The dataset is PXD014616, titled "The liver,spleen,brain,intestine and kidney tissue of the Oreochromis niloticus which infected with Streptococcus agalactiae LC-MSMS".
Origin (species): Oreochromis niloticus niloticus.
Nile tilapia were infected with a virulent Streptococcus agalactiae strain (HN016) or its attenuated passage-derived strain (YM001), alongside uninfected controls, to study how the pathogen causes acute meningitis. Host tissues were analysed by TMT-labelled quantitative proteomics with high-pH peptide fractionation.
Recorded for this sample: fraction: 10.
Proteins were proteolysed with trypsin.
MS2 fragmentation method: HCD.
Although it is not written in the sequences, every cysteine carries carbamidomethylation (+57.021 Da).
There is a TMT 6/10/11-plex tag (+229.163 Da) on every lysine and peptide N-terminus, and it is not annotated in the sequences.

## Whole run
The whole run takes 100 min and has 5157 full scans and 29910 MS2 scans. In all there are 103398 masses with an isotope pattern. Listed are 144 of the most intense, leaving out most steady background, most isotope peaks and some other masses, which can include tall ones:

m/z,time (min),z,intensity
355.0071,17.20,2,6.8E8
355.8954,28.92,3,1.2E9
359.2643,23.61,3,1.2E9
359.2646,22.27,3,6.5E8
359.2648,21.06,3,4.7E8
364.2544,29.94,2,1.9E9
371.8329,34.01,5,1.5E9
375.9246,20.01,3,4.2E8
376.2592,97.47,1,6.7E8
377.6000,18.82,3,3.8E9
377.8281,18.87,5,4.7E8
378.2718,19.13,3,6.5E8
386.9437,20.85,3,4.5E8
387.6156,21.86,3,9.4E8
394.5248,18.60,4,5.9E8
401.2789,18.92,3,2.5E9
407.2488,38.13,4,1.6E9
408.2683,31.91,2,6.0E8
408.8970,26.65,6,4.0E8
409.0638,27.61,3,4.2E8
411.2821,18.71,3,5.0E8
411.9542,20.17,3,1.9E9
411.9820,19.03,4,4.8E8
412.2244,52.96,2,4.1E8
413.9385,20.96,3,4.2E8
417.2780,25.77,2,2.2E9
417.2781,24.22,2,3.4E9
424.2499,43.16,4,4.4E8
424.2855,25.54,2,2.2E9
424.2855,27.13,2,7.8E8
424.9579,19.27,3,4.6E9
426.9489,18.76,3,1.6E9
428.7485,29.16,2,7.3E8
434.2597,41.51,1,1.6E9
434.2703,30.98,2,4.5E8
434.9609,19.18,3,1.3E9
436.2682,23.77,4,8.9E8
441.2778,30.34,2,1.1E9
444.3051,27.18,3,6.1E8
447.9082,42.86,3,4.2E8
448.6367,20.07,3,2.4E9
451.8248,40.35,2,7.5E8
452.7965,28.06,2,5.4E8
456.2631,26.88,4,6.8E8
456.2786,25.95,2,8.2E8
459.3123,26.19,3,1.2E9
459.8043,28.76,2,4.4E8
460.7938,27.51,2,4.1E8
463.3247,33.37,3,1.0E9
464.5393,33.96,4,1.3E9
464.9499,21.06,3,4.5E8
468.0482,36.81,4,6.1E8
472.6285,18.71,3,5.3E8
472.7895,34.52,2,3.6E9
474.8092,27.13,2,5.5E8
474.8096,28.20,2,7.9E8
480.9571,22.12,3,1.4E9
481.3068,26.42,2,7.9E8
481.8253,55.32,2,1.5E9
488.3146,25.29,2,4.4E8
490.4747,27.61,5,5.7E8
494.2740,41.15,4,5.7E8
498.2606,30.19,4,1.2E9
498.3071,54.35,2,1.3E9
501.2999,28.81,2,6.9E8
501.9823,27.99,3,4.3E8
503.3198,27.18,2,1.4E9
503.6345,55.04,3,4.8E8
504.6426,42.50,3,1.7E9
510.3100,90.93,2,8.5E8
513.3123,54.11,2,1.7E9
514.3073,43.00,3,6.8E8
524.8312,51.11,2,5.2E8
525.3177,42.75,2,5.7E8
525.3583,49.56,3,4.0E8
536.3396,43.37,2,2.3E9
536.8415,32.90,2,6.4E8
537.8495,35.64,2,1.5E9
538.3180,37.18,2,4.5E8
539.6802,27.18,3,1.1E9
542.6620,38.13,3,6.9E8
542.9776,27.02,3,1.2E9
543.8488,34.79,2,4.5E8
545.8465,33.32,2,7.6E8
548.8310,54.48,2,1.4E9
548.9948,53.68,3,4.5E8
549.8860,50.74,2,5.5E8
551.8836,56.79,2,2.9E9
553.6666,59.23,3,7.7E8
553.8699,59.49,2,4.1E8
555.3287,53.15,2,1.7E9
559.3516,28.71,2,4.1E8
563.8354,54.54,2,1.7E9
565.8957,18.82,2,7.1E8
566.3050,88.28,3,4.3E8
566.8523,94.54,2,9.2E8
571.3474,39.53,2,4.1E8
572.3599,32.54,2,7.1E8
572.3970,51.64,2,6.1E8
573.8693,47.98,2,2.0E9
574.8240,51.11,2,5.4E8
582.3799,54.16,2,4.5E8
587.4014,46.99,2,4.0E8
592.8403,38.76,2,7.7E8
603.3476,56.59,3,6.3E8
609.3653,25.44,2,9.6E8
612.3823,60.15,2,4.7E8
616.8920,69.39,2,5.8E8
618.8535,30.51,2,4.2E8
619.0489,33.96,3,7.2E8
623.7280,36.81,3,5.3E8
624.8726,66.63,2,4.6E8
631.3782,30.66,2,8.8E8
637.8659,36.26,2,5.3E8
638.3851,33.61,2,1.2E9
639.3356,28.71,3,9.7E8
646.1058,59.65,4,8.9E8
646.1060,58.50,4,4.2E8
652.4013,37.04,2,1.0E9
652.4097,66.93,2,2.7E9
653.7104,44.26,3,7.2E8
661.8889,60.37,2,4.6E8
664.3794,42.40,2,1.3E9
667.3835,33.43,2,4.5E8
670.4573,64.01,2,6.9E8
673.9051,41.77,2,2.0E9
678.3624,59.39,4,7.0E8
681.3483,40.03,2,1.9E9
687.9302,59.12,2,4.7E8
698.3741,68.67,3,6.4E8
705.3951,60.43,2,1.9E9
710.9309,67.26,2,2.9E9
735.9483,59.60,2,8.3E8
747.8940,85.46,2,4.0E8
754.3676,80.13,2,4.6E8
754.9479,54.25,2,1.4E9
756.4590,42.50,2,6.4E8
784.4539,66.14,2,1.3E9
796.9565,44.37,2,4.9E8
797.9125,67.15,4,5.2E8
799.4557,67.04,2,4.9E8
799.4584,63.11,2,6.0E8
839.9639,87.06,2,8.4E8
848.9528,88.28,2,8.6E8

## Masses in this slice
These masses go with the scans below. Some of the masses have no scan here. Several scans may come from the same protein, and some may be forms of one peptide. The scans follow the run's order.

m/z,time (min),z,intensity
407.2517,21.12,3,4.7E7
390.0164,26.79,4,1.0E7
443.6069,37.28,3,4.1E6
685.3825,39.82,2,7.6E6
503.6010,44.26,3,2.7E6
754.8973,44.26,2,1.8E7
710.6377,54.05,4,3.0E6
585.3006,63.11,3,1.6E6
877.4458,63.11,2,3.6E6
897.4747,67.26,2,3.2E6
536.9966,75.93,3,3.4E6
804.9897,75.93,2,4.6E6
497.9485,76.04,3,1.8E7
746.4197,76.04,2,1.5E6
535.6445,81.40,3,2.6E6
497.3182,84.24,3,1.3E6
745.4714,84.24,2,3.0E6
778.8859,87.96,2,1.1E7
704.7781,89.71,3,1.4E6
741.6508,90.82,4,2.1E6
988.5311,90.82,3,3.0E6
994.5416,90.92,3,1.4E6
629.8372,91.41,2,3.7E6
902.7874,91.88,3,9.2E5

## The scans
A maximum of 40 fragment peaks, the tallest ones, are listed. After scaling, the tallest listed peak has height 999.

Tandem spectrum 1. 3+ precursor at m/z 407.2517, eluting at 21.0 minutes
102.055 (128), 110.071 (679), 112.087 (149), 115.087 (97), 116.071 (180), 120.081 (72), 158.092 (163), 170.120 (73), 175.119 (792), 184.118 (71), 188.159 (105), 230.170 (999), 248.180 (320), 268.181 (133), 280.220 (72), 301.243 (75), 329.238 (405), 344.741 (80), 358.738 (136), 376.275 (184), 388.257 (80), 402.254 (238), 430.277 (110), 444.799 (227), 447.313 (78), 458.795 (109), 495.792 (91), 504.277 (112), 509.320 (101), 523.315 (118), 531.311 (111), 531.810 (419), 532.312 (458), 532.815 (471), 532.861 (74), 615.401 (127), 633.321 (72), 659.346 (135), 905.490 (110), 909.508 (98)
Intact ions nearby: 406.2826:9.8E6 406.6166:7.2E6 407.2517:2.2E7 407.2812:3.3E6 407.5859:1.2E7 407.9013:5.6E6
Potential peptides: no confident match

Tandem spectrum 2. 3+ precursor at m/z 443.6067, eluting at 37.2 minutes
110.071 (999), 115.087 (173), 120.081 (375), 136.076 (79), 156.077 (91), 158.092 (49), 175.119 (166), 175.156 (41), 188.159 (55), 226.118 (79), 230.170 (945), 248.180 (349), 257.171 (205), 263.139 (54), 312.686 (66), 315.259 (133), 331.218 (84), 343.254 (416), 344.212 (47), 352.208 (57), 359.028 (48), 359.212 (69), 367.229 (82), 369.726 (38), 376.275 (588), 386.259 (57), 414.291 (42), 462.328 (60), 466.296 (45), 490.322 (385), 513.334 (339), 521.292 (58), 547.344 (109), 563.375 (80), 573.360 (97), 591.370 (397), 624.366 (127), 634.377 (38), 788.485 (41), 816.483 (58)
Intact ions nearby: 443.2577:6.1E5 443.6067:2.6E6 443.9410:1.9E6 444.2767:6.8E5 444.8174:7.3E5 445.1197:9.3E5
Potential peptides: {"TIFFTNK": "30%"}
Interpreted peaks:
| m/z | ion |
|---|---|
| 376.275 | y1 +K |
| 490.322 | y2 +N |
| 369.726 | y4 2+ +FT |
| 331.218 | b1 +T |
| 591.370 | b3 +IF |
| 573.360 | b3-H2O |
| 563.375 | a3 |
| 120.081 | imm. F |
| 230.170 | whole tag |

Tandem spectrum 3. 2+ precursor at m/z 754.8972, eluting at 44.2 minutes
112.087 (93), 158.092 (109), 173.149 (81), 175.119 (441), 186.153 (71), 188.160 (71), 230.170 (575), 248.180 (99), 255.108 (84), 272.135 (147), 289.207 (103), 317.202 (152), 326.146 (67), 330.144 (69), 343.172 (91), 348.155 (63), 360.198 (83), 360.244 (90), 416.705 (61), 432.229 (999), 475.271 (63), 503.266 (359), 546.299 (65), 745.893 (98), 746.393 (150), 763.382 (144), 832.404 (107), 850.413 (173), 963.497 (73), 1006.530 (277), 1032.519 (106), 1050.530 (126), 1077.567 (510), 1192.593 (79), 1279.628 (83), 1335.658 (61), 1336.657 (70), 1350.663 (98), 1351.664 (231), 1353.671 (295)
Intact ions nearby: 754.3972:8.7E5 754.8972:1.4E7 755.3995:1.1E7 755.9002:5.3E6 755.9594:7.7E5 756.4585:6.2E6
Potential peptides: {"SDAPYSLSVANR": "99%"}
Interpreted peaks:
| m/z | ion |
|---|---|
| 175.119 | y1 +R |
| 360.198 | y3 +AN |
| 546.299 | y5 +SV |
| 1006.530 | y9 |
| 1077.567 | y10 +A |
| 1192.593 | y11 +D |
| 317.202 | b1 +S |
| 432.229 | b2 +D |
| 503.266 | b3 +A |
| 763.382 | b5 +PY |
| 850.413 | b6 +S |
| 963.497 | b7 +L |
| 1050.530 | b8 +S |
| 158.092 | y1-NH3 |
| 272.135 | y2-NH3 |
| 343.172 | y3-NH3 |
| 832.404 | b6-H2O |
| 1032.519 | b8-H2O |
| 289.207 | a1 |
| 475.271 | a3 |
| 745.893 | p-H2O 2+ |
| 330.144 | int(PYS-H2O) |
| 348.155 | int(PYS) |
| 112.087 | imm. R-NH3 |
| 230.170 | whole tag |
| 746.393 | p-H2O 2+ iso1 |

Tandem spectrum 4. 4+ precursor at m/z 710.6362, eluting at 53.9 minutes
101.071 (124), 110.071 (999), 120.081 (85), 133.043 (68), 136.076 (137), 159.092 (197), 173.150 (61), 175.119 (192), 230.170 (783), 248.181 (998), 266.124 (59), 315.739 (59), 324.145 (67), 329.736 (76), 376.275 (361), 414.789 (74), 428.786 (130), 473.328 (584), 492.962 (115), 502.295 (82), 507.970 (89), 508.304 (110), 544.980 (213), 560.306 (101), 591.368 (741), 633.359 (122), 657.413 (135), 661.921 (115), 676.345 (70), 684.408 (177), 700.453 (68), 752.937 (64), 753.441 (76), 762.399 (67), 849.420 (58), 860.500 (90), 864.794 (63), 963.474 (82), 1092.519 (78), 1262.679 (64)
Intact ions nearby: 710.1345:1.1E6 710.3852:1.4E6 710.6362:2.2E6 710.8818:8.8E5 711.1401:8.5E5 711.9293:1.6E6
Potential peptides: {"KAPTPLDWHQLENSECPK picked at isotope +2": "98%"}
Interpreted peaks:
| m/z | ion |
|---|---|
| 376.275 | y1 +K |
| 473.328 | y2 +P |
| 633.359 | y3 +C |
| 762.399 | y4 +E |
| 963.474 | y6 +NS |
| 1092.519 | y7 +E |
| 329.736 | b2 2+ +KA |
| 428.786 | b4 2+ +PT |
| 591.368 | b7 2+ +PLD |
| 684.408 | b8 2+ +W |
| 752.937 | b9 2+ +H |
| 502.295 | b9 3+ |
| 544.980 | b10 3+ +Q |
| 266.124 | int(HQ) |
| 324.145 | int(WH) |
| 101.071 | imm. Q |
| 110.071 | imm. H |
| 133.043 | imm. C(cam) |
| 159.092 | imm. W |
| 230.170 | whole tag |
| 753.441 | b9 2+ iso1 |

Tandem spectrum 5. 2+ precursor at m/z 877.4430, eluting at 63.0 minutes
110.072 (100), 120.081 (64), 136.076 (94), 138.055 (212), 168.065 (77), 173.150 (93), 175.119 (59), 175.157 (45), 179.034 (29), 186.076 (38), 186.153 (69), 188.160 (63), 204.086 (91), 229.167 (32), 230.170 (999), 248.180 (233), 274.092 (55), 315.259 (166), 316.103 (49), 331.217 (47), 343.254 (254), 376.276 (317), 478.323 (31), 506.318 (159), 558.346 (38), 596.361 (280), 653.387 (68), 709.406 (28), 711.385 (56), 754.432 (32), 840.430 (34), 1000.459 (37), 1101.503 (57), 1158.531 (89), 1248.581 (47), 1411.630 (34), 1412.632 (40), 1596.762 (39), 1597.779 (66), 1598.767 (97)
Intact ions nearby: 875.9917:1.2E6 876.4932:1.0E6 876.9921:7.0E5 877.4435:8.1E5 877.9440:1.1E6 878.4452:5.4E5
Potential peptides: {"LYFTCEDGYK": "99%"}
Interpreted peaks:
| m/z | ion |
|---|---|
| 376.276 | y1 +K |
| 596.361 | y3 +GY |
| 711.385 | y4 +D |
| 840.430 | y5 +E |
| 1000.459 | y6 +C |
| 1101.503 | y7 +T |
| 1248.581 | y8 +F |
| 1411.630 | y9 +Y |
| 343.254 | b1 +L |
| 506.318 | b2 +Y |
| 653.387 | b3 +F |
| 754.432 | b4 +T |
| 1158.531 | b7 +CED |
| 315.259 | a1 |
| 478.323 | a2 |
| 120.081 | imm. F |
| 136.076 | imm. Y |
| 230.170 | whole tag |
| 1412.632 | y9 iso1 |

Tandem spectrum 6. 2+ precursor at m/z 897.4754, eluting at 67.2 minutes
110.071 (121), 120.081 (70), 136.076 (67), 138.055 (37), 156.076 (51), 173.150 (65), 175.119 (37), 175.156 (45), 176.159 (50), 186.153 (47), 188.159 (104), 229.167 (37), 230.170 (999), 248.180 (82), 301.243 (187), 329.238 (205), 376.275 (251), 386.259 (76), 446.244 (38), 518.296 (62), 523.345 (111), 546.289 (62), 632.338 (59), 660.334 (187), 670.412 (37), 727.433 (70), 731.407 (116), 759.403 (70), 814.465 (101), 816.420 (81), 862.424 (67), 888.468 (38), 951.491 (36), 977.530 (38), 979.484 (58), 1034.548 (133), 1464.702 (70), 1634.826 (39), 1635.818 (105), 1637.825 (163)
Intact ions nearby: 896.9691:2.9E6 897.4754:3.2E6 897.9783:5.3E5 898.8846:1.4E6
Potential peptides: {"VGCNVGYSGFFK picked at isotope +1": "99%"}
Interpreted peaks:
| m/z | ion |
|---|---|
| 376.275 | y1 +K |
| 523.345 | y2 +F |
| 670.412 | y3 +F |
| 727.433 | y4 +G |
| 814.465 | y5 +S |
| 977.530 | y6 +Y |
| 1034.548 | y7 +G |
| 1464.702 | y11 |
| 329.238 | b1 +V |
| 386.259 | b2 +G |
| 546.289 | b3 +C |
| 660.334 | b4 +N |
| 759.403 | b5 +V |
| 816.420 | b6 +G |
| 979.484 | b7 +Y |
| 301.243 | a1 |
| 518.296 | a3 |
| 632.338 | a4 |
| 731.407 | a5 |
| 951.491 | a7 |
| 888.468 | p-NH3 2+ |
| 120.081 | imm. F |
| 136.076 | imm. Y |
| 230.170 | whole tag |

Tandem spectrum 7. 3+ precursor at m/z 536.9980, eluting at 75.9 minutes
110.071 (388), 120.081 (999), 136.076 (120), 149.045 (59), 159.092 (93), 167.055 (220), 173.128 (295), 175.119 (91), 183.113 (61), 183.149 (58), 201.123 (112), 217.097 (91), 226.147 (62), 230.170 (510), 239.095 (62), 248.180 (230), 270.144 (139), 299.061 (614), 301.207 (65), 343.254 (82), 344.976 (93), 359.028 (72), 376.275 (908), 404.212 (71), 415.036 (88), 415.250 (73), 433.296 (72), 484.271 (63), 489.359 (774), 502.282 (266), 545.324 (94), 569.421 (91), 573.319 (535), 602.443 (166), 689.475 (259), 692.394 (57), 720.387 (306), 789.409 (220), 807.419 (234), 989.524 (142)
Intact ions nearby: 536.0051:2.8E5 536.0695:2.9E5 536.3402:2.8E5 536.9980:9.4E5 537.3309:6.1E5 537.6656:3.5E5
Potential peptides: {"ANSAFSLSLLK": "99%"}
Interpreted peaks:
| m/z | ion |
|---|---|
| 376.275 | y1 +K |
| 489.359 | y2 +L |
| 602.443 | y3 +L |
| 689.475 | y4 +S |
| 301.207 | b1 +A |
| 415.250 | b2 +N |
| 502.282 | b3 +S |
| 573.319 | b4 +A |
| 720.387 | b5 +F |
| 807.419 | b6 +S |
| 484.271 | b3-H2O |
| 789.409 | b6-H2O |
| 989.524 | b8-H2O |
| 545.324 | a4 |
| 692.394 | a5 |
| 173.128 | int(SL-CO) |
| 183.113 | int(SL-H2O) |
| 201.123 | int(SL) |
| 120.081 | imm. F |
| 230.170 | whole tag |

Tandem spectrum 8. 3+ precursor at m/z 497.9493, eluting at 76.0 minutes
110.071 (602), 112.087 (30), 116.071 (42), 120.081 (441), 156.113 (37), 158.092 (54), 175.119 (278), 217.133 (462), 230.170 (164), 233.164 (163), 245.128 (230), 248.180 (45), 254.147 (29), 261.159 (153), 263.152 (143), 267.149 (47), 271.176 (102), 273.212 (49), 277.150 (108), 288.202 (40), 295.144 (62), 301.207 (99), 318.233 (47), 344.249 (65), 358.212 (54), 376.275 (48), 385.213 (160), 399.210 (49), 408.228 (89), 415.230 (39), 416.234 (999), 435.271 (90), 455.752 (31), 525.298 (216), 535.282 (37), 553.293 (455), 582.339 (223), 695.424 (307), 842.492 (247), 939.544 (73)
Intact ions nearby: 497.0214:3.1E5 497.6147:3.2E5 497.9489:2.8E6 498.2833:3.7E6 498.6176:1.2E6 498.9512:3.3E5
Potential peptides: {"ADHPFLFFIR": "95%"}
Interpreted peaks:
| m/z | ion |
|---|---|
| 175.119 | y1 +R |
| 288.202 | y2 +I |
| 435.271 | y3 +F |
| 582.339 | y4 +F |
| 695.424 | y5 +L |
| 842.492 | y6 +F |
| 939.544 | y7 +P |
| 301.207 | b1 +A |
| 416.234 | b2 +D |
| 553.293 | b3 +H |
| 277.150 | b3 2+ |
| 399.210 | b5 2+ +PF |
| 455.752 | b6 2+ +L |
| 158.092 | y1-NH3 |
| 271.176 | y2-NH3 |
| 535.282 | b3-H2O |
| 273.212 | a1 |
| 525.298 | a3 |
| 217.133 | int(PF-CO) |
| 233.164 | int(FL-CO) |
| 245.128 | int(PF) |
| 261.159 | int(FL) |
| 267.149 | int(FF-CO) |
| 295.144 | int(FF) |
| 358.212 | int(PFL) |
| 408.228 | int(FLF) |
| 110.071 | imm. H |
| 112.087 | imm. R-NH3 |
| 120.081 | imm. F |
| 230.170 | whole tag |

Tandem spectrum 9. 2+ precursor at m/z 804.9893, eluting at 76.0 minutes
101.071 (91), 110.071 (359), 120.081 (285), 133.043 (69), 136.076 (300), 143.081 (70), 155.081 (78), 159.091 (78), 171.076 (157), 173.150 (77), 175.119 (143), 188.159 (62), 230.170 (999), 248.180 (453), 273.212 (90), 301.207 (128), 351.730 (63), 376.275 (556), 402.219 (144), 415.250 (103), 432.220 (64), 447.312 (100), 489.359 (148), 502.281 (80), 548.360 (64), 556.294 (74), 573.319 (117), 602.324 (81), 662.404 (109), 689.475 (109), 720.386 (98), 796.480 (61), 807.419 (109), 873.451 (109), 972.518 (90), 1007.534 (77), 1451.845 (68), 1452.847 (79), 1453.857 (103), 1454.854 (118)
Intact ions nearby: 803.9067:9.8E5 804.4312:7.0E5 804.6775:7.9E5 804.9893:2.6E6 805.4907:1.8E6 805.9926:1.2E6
Same neutral mass as scan 7, at another charge and at about the same time. Shared peaks include scan 7's b2, b3, b4, b5, b6, y1, y2 and y4.
Potential peptides: {"ANSAFSLSLLK": "99%"}
Interpreted peaks:
| m/z | ion |
|---|---|
| 376.275 | y1 +K |
| 489.359 | y2 +L |
| 689.475 | y4 +SL |
| 301.207 | b1 +A |
| 415.250 | b2 +N |
| 502.281 | b3 +S |
| 573.319 | b4 +A |
| 720.386 | b5 +F |
| 807.419 | b6 +S |
| 1007.534 | b8 +LS |
| 556.294 | b4-NH3 |
| 273.212 | a1 |
| 796.480 | p-NH3 2+ |
| 120.081 | imm. F |
| 230.170 | whole tag |

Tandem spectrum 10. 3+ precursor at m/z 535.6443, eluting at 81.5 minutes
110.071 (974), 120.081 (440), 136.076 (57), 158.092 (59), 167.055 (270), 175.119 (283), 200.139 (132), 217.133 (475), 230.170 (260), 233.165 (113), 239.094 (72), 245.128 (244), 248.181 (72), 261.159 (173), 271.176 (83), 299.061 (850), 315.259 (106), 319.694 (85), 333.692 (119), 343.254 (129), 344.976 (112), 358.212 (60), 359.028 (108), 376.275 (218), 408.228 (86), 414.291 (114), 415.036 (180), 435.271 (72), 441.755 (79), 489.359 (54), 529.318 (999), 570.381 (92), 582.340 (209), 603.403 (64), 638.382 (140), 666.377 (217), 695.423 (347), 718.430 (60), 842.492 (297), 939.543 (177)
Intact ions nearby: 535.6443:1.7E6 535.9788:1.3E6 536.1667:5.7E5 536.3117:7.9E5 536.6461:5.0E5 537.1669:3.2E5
Against scan 8, the neutral mass is about 113.09 Da heavier. Recurring here: scan 8's y1, y3, y4, y5, y6 and y7. Moved by the same mass, divided by the ion's charge: that scan's b1 to 414.291 (b2 here), b2 to 529.318 (b3 here), b3 to 666.377 (b4 here), b3 2+ to 333.692 (b4 2+ here).
Potential peptides: {"IADHPFLFFIR": "99%"}
Interpreted peaks:
| m/z | ion |
|---|---|
| 175.119 | y1 +R |
| 435.271 | y3 +FI |
| 582.340 | y4 +F |
| 695.423 | y5 +L |
| 842.492 | y6 +F |
| 939.543 | y7 +P |
| 343.254 | b1 +I |
| 414.291 | b2 +A |
| 529.318 | b3 +D |
| 666.377 | b4 +H |
| 333.692 | b4 2+ |
| 158.092 | y1-NH3 |
| 271.176 | y2-NH3 |
| 315.259 | a1 |
| 638.382 | a4 |
| 217.133 | int(PF-CO) |
| 233.165 | int(FL-CO) |
| 245.128 | int(PF) |
| 261.159 | int(FL) |
| 358.212 | int(PFL) |
| 408.228 | int(FLF) |
| 110.071 | imm. H |
| 120.081 | imm. F |
| 230.170 | whole tag |

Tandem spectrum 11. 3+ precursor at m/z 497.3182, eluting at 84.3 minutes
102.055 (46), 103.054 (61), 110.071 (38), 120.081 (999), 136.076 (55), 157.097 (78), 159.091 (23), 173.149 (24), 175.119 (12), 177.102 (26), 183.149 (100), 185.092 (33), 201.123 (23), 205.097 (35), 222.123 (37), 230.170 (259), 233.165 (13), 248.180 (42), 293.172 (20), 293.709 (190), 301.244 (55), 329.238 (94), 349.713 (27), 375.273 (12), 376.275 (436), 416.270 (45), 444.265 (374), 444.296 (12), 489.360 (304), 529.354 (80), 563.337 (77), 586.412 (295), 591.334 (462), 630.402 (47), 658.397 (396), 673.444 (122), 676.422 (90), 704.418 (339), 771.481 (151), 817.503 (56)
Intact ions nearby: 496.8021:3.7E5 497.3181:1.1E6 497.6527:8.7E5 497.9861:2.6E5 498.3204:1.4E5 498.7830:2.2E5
Potential peptides: {"VDFLLSPLK": "99%"}
Interpreted peaks:
| m/z | ion |
|---|---|
| 376.275 | y1 +K |
| 489.360 | y2 +L |
| 586.412 | y3 +P |
| 293.709 | y3 2+ |
| 673.444 | y4 +S |
| 329.238 | b1 +V |
| 444.265 | b2 +D |
| 591.334 | b3 +F |
| 704.418 | b4 +L |
| 817.503 | b5 +L |
| 301.244 | a1 |
| 416.270 | a2 |
| 563.337 | a3 |
| 676.422 | a4 |
| 157.097 | int(SP-CO) |
| 185.092 | int(SP) |
| 201.123 | int(LS) |
| 120.081 | imm. F |
| 230.170 | whole tag |

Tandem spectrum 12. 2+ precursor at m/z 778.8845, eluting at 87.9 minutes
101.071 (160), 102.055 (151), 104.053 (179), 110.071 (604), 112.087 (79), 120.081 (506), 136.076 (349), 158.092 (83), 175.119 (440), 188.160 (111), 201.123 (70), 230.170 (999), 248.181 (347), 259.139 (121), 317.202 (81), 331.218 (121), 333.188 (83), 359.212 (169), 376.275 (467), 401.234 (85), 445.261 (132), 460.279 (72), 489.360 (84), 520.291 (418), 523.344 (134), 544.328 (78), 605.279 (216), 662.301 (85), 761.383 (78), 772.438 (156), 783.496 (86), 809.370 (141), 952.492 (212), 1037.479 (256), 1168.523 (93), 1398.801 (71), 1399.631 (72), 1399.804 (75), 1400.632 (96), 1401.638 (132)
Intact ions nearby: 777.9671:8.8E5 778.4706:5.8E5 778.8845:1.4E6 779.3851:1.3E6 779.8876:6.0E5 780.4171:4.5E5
Potential peptides: {"EMDGFLDMLTR": "99%"}
Interpreted peaks:
| m/z | ion |
|---|---|
| 175.119 | y1 +R |
| 520.291 | y4 +MLT |
| 952.492 | y8 |
| 359.212 | b1 +E |
| 605.279 | b3 +MD |
| 662.301 | b4 +G |
| 809.370 | b5 +F |
| 1037.479 | b7 +LD |
| 1168.523 | b8 +M |
| 158.092 | y1-NH3 |
| 259.139 | y2-NH3 |
| 331.218 | a1 |
| 102.055 | imm. E |
| 104.053 | imm. M |
| 112.087 | imm. R-NH3 |
| 120.081 | imm. F |
| 230.170 | whole tag |

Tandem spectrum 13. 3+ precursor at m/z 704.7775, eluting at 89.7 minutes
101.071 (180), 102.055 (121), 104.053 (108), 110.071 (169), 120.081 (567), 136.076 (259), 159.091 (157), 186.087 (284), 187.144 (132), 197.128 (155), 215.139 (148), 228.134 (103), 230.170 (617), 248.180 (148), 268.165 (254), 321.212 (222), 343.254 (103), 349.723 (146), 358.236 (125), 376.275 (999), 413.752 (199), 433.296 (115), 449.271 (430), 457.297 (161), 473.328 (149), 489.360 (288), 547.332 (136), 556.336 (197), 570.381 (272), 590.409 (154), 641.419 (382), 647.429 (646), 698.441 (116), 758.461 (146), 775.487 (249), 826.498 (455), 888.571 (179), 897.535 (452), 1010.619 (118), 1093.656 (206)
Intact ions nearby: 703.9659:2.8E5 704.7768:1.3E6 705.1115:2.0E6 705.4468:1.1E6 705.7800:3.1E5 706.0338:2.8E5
Potential peptides: {"INIAGQAITILQGTIK": "99%"}
Interpreted peaks:
| m/z | ion |
|---|---|
| 376.275 | y1 +K |
| 489.360 | y2 +I |
| 590.409 | y3 +T |
| 647.429 | y4 +G |
| 775.487 | y5 +Q |
| 888.571 | y6 +L |
| 343.254 | b1 +I |
| 457.297 | b2 +N |
| 570.381 | b3 +I |
| 641.419 | b4 +A |
| 698.441 | b5 +G |
| 826.498 | b6 +Q |
| 897.535 | b7 +A |
| 1010.619 | b8 +I |
| 758.461 | y5-NH3 |
| 1093.656 | b9-H2O |
| 186.087 | int(GQ) |
| 187.144 | int(IT-CO) |
| 197.128 | int(IT-H2O) |
| 215.139 | int(IT) |
| 228.134 | int(NI) |
| 101.071 | imm. Q |
| 230.170 | whole tag |

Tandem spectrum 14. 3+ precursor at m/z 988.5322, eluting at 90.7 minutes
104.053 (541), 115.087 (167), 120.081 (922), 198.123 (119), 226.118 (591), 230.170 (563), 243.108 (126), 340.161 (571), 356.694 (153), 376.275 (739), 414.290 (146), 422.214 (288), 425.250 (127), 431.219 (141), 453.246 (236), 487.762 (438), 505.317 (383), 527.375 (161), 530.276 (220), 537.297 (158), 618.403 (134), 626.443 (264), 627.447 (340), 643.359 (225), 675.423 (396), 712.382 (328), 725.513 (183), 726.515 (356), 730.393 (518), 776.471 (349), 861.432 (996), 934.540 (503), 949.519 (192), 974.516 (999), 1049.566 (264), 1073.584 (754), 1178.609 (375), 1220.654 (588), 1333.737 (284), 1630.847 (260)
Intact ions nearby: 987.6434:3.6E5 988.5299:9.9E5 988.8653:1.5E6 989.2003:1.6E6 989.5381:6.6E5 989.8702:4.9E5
Potential peptides: {"GNELSMLVFLPQNIEDGTTGLEK": "99%"}
Interpreted peaks:
| m/z | ion |
|---|---|
| 376.275 | y1 +K |
| 505.317 | y2 +E |
| 618.403 | y3 +L |
| 675.423 | y4 +G |
| 776.471 | y5 +T |
| 934.540 | y7 +GT |
| 1049.566 | y8 +D |
| 1178.609 | y9 +E |
| 1630.847 | y13 |
| 530.276 | b3 +GNE |
| 643.359 | b4 +L |
| 730.393 | b5 +S |
| 861.432 | b6 +M |
| 974.516 | b7 +L |
| 1073.584 | b8 +V |
| 1220.654 | b9 +F |
| 1333.737 | b10 +L |
| 712.382 | b5-H2O |
| 198.123 | int(PQ-CO) |
| 226.118 | int(PQ) |
| 243.108 | int(QN) |
| 340.161 | int(PQN) |
| 453.246 | int(LPQN) |
| 104.053 | imm. M |
| 120.081 | imm. F |
| 230.170 | whole tag |

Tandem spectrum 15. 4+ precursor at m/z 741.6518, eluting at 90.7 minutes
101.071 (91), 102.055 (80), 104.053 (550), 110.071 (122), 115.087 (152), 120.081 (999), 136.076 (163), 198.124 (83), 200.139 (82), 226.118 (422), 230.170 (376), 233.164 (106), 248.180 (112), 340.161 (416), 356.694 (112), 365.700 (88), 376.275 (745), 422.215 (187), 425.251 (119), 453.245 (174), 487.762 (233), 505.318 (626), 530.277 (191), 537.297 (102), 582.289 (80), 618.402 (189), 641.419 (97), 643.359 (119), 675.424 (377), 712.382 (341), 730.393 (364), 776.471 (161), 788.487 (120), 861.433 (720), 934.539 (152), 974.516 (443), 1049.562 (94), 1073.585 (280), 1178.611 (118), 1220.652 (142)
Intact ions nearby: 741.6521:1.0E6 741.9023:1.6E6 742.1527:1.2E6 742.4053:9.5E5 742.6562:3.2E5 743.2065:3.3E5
The same neutral mass as scan 14, at another charge and at about the same time. Recurring here: that scan's y1, y2, y3, y4, y5, y7, y8 and y9.
Potential peptides: {"GNELSMLVFLPQNIEDGTTGLEK": "99%"}
Interpreted peaks:
| m/z | ion |
|---|---|
| 376.275 | y1 +K |
| 505.318 | y2 +E |
| 618.402 | y3 +L |
| 675.424 | y4 +G |
| 776.471 | y5 +T |
| 934.539 | y7 +GT |
| 1049.562 | y8 +D |
| 1178.611 | y9 +E |
| 530.277 | b3 +GNE |
| 643.359 | b4 +L |
| 730.393 | b5 +S |
| 861.433 | b6 +M |
| 974.516 | b7 +L |
| 1073.585 | b8 +V |
| 1220.652 | b9 +F |
| 712.382 | b5-H2O |
| 198.124 | int(PQ-CO) |
| 226.118 | int(PQ) |
| 340.161 | int(PQN) |
| 453.245 | int(LPQN) |
| 582.289 | int(PQNIE) |
| 101.071 | imm. Q |
| 102.055 | imm. E |
| 104.053 | imm. M |
| 120.081 | imm. F |
| 230.170 | whole tag |

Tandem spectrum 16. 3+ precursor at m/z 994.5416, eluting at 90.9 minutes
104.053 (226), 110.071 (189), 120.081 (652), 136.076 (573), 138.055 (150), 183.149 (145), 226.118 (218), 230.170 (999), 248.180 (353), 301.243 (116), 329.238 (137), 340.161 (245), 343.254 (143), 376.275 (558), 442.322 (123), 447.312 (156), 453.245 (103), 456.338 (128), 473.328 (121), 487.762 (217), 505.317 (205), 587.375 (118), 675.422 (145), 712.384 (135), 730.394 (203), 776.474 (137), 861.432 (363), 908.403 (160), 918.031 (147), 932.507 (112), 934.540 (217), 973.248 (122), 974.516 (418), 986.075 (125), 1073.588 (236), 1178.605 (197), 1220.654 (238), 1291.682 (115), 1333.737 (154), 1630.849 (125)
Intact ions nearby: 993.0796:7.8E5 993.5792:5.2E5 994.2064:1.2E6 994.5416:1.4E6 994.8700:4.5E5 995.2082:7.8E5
Potential peptides: {"GNELSMLVFLP[Oxidation]QNIEDGTTGLEK picked at isotope +2": "85%"}
Interpreted peaks:
| m/z | ion |
|---|---|
| 376.275 | y1 +K |
| 505.317 | y2 +E |
| 675.422 | y4 +GL |
| 776.474 | y5 +T |
| 934.540 | y7 +GT |
| 1178.605 | y9 +ED |
| 1291.682 | y10 +I |
| 730.394 | b5 |
| 861.432 | b6 +M |
| 974.516 | b7 +L |
| 1073.588 | b8 +V |
| 1220.654 | b9 +F |
| 1333.737 | b10 +L |
| 712.384 | b5-H2O |
| 104.053 | imm. M |
| 120.081 | imm. F |
| 230.170 | whole tag |

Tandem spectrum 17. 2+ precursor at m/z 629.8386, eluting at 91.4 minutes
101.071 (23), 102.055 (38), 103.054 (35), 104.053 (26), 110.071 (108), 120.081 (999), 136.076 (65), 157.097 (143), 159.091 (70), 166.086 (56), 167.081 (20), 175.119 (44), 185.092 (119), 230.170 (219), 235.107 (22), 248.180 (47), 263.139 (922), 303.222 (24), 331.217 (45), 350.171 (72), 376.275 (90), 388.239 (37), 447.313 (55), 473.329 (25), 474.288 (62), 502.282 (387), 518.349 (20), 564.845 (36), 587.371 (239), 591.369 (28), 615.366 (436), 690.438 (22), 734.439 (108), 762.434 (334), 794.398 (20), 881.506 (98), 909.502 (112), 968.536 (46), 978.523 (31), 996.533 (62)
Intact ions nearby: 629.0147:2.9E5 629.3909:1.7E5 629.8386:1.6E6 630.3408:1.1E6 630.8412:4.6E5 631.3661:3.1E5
Potential peptides: {"TGNIFFSPF": "99%"}
Interpreted peaks:
| m/z | ion |
|---|---|
| 166.086 | y1 +F |
| 263.139 | y2 +P |
| 350.171 | y3 +S |
| 331.217 | b1 +T |
| 388.239 | b2 +G |
| 502.282 | b3 +N |
| 615.366 | b4 +I |
| 762.434 | b5 +F |
| 909.502 | b6 +F |
| 996.533 | b7 +S |
| 978.523 | b7-H2O |
| 303.222 | a1 |
| 474.288 | a3 |
| 587.371 | a4 |
| 734.439 | a5 |
| 881.506 | a6 |
| 968.536 | a7 |
| 157.097 | int(SP-CO) |
| 167.081 | int(SP-H2O) |
| 185.092 | int(SP) |
| 235.107 | int(FS) |
| 120.081 | imm. F |
| 230.170 | whole tag |

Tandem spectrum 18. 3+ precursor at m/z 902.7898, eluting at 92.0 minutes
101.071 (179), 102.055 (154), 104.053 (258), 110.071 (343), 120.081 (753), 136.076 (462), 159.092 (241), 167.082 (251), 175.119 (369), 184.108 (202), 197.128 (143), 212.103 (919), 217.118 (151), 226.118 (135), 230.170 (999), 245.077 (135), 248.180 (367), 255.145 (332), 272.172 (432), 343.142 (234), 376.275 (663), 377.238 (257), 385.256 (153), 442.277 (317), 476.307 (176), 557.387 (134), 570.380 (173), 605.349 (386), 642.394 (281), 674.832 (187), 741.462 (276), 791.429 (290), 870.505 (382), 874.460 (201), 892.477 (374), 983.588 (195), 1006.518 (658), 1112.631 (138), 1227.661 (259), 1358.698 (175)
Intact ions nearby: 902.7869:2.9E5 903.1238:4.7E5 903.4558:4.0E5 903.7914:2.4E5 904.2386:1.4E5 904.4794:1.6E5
Potential peptides: {"FVEWTNPNMMDEIEVTVGLPR": "99%"}
Interpreted peaks:
| m/z | ion |
|---|---|
| 175.119 | y1 +R |
| 272.172 | y2 +P |
| 385.256 | y3 +L |
| 442.277 | y4 +G |
| 642.394 | y6 +TV |
| 741.462 | y7 +V |
| 870.505 | y8 +E |
| 983.588 | y9 +I |
| 1112.631 | y10 +E |
| 1227.661 | y11 +D |
| 1358.698 | y12 +M |
| 377.238 | b1 +F |
| 476.307 | b2 +V |
| 605.349 | b3 +E |
| 791.429 | b4 +W |
| 892.477 | b5 +T |
| 1006.518 | b6 +N |
| 255.145 | y2-NH3 |
| 874.460 | b5-H2O |
| 184.108 | int(NP-CO) |
| 212.103 | int(NP) |
| 245.077 | int(DE) |
| 343.142 | int(PNM) |
| 102.055 | imm. E |
| 104.053 | imm. M |
| 120.081 | imm. F |
| 159.092 | imm. W |
| 230.170 | whole tag |

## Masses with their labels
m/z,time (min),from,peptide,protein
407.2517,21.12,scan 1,no label,-
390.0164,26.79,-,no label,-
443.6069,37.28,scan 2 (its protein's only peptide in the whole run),TIFFTNK (only a guess),"FBXO36, if the peptide is right (rests on one peptide)"
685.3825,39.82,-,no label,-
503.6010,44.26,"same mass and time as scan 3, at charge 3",SDAPYSLSVANR,Leukocyte elastase inhibitor (I3KNE2)
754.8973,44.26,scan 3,SDAPYSLSVANR,Leukocyte elastase inhibitor (I3KNE2)
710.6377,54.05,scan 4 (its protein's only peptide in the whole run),KAPTPLDWHQLENSECPK picked at isotope +2,UBA2 (rests on one peptide)
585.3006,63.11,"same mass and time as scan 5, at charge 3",LYFTCEDGYK,Complement factor H (I3JY19)
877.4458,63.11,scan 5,LYFTCEDGYK,Complement factor H (I3JY19)
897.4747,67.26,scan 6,VGCNVGYSGFFK picked at isotope +1,Complement factor H (I3JY19)
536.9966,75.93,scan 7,ANSAFSLSLLK,Leukocyte elastase inhibitor (I3KNE2)
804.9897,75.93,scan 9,ANSAFSLSLLK,Leukocyte elastase inhibitor (I3KNE2)
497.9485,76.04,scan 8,ADHPFLFFIR,Leukocyte elastase inhibitor (I3KNE2)
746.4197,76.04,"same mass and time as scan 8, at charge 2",ADHPFLFFIR,Leukocyte elastase inhibitor (I3KNE2)
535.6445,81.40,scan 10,IADHPFLFFIR,Leukocyte elastase inhibitor (I3KNE2)
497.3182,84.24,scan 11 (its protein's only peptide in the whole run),VDFLLSPLK,STMN1 (rests on one peptide)
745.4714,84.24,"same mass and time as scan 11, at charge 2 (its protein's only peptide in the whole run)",VDFLLSPLK,STMN1 (rests on one peptide)
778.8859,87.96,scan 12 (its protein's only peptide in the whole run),EMDGFLDMLTR,rgs14b (rests on one peptide)
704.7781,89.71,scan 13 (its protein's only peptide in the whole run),INIAGQAITILQGTIK,Phenazine biosynthesis like protein domain containing (I3KWJ9) (rests on one peptide)
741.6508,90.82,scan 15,GNELSMLVFLPQNIEDGTTGLEK,Leukocyte elastase inhibitor (I3KNE2)
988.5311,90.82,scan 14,GNELSMLVFLPQNIEDGTTGLEK,Leukocyte elastase inhibitor (I3KNE2)
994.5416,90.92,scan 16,GNELSMLVFLP[Oxidation]QNIEDGTTGLEK picked at isotope +2,Leukocyte elastase inhibitor (I3KNE2)
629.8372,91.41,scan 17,TGNIFFSPF,Leukocyte elastase inhibitor (I3KNE2)
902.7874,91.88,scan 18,FVEWTNPNMMDEIEVTVGLPR,Leukocyte elastase inhibitor (I3KNE2)

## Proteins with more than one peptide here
- Scans 3, 7, 8, 9, 10, 14, 15, 16, 17 and 18: 7 peptides of Leukocyte elastase inhibitor (LOC100695799, I3KNE2). These scans cover residues 10-20, 28-36, 117-128, 260-282, 292-312 and 390-400 of its 417 residues.
- Scans 5 and 6: 2 peptides of Complement factor H (LOC100710693, I3JY19). These scans cover residues 61-72 and 479-488 of its 938 residues.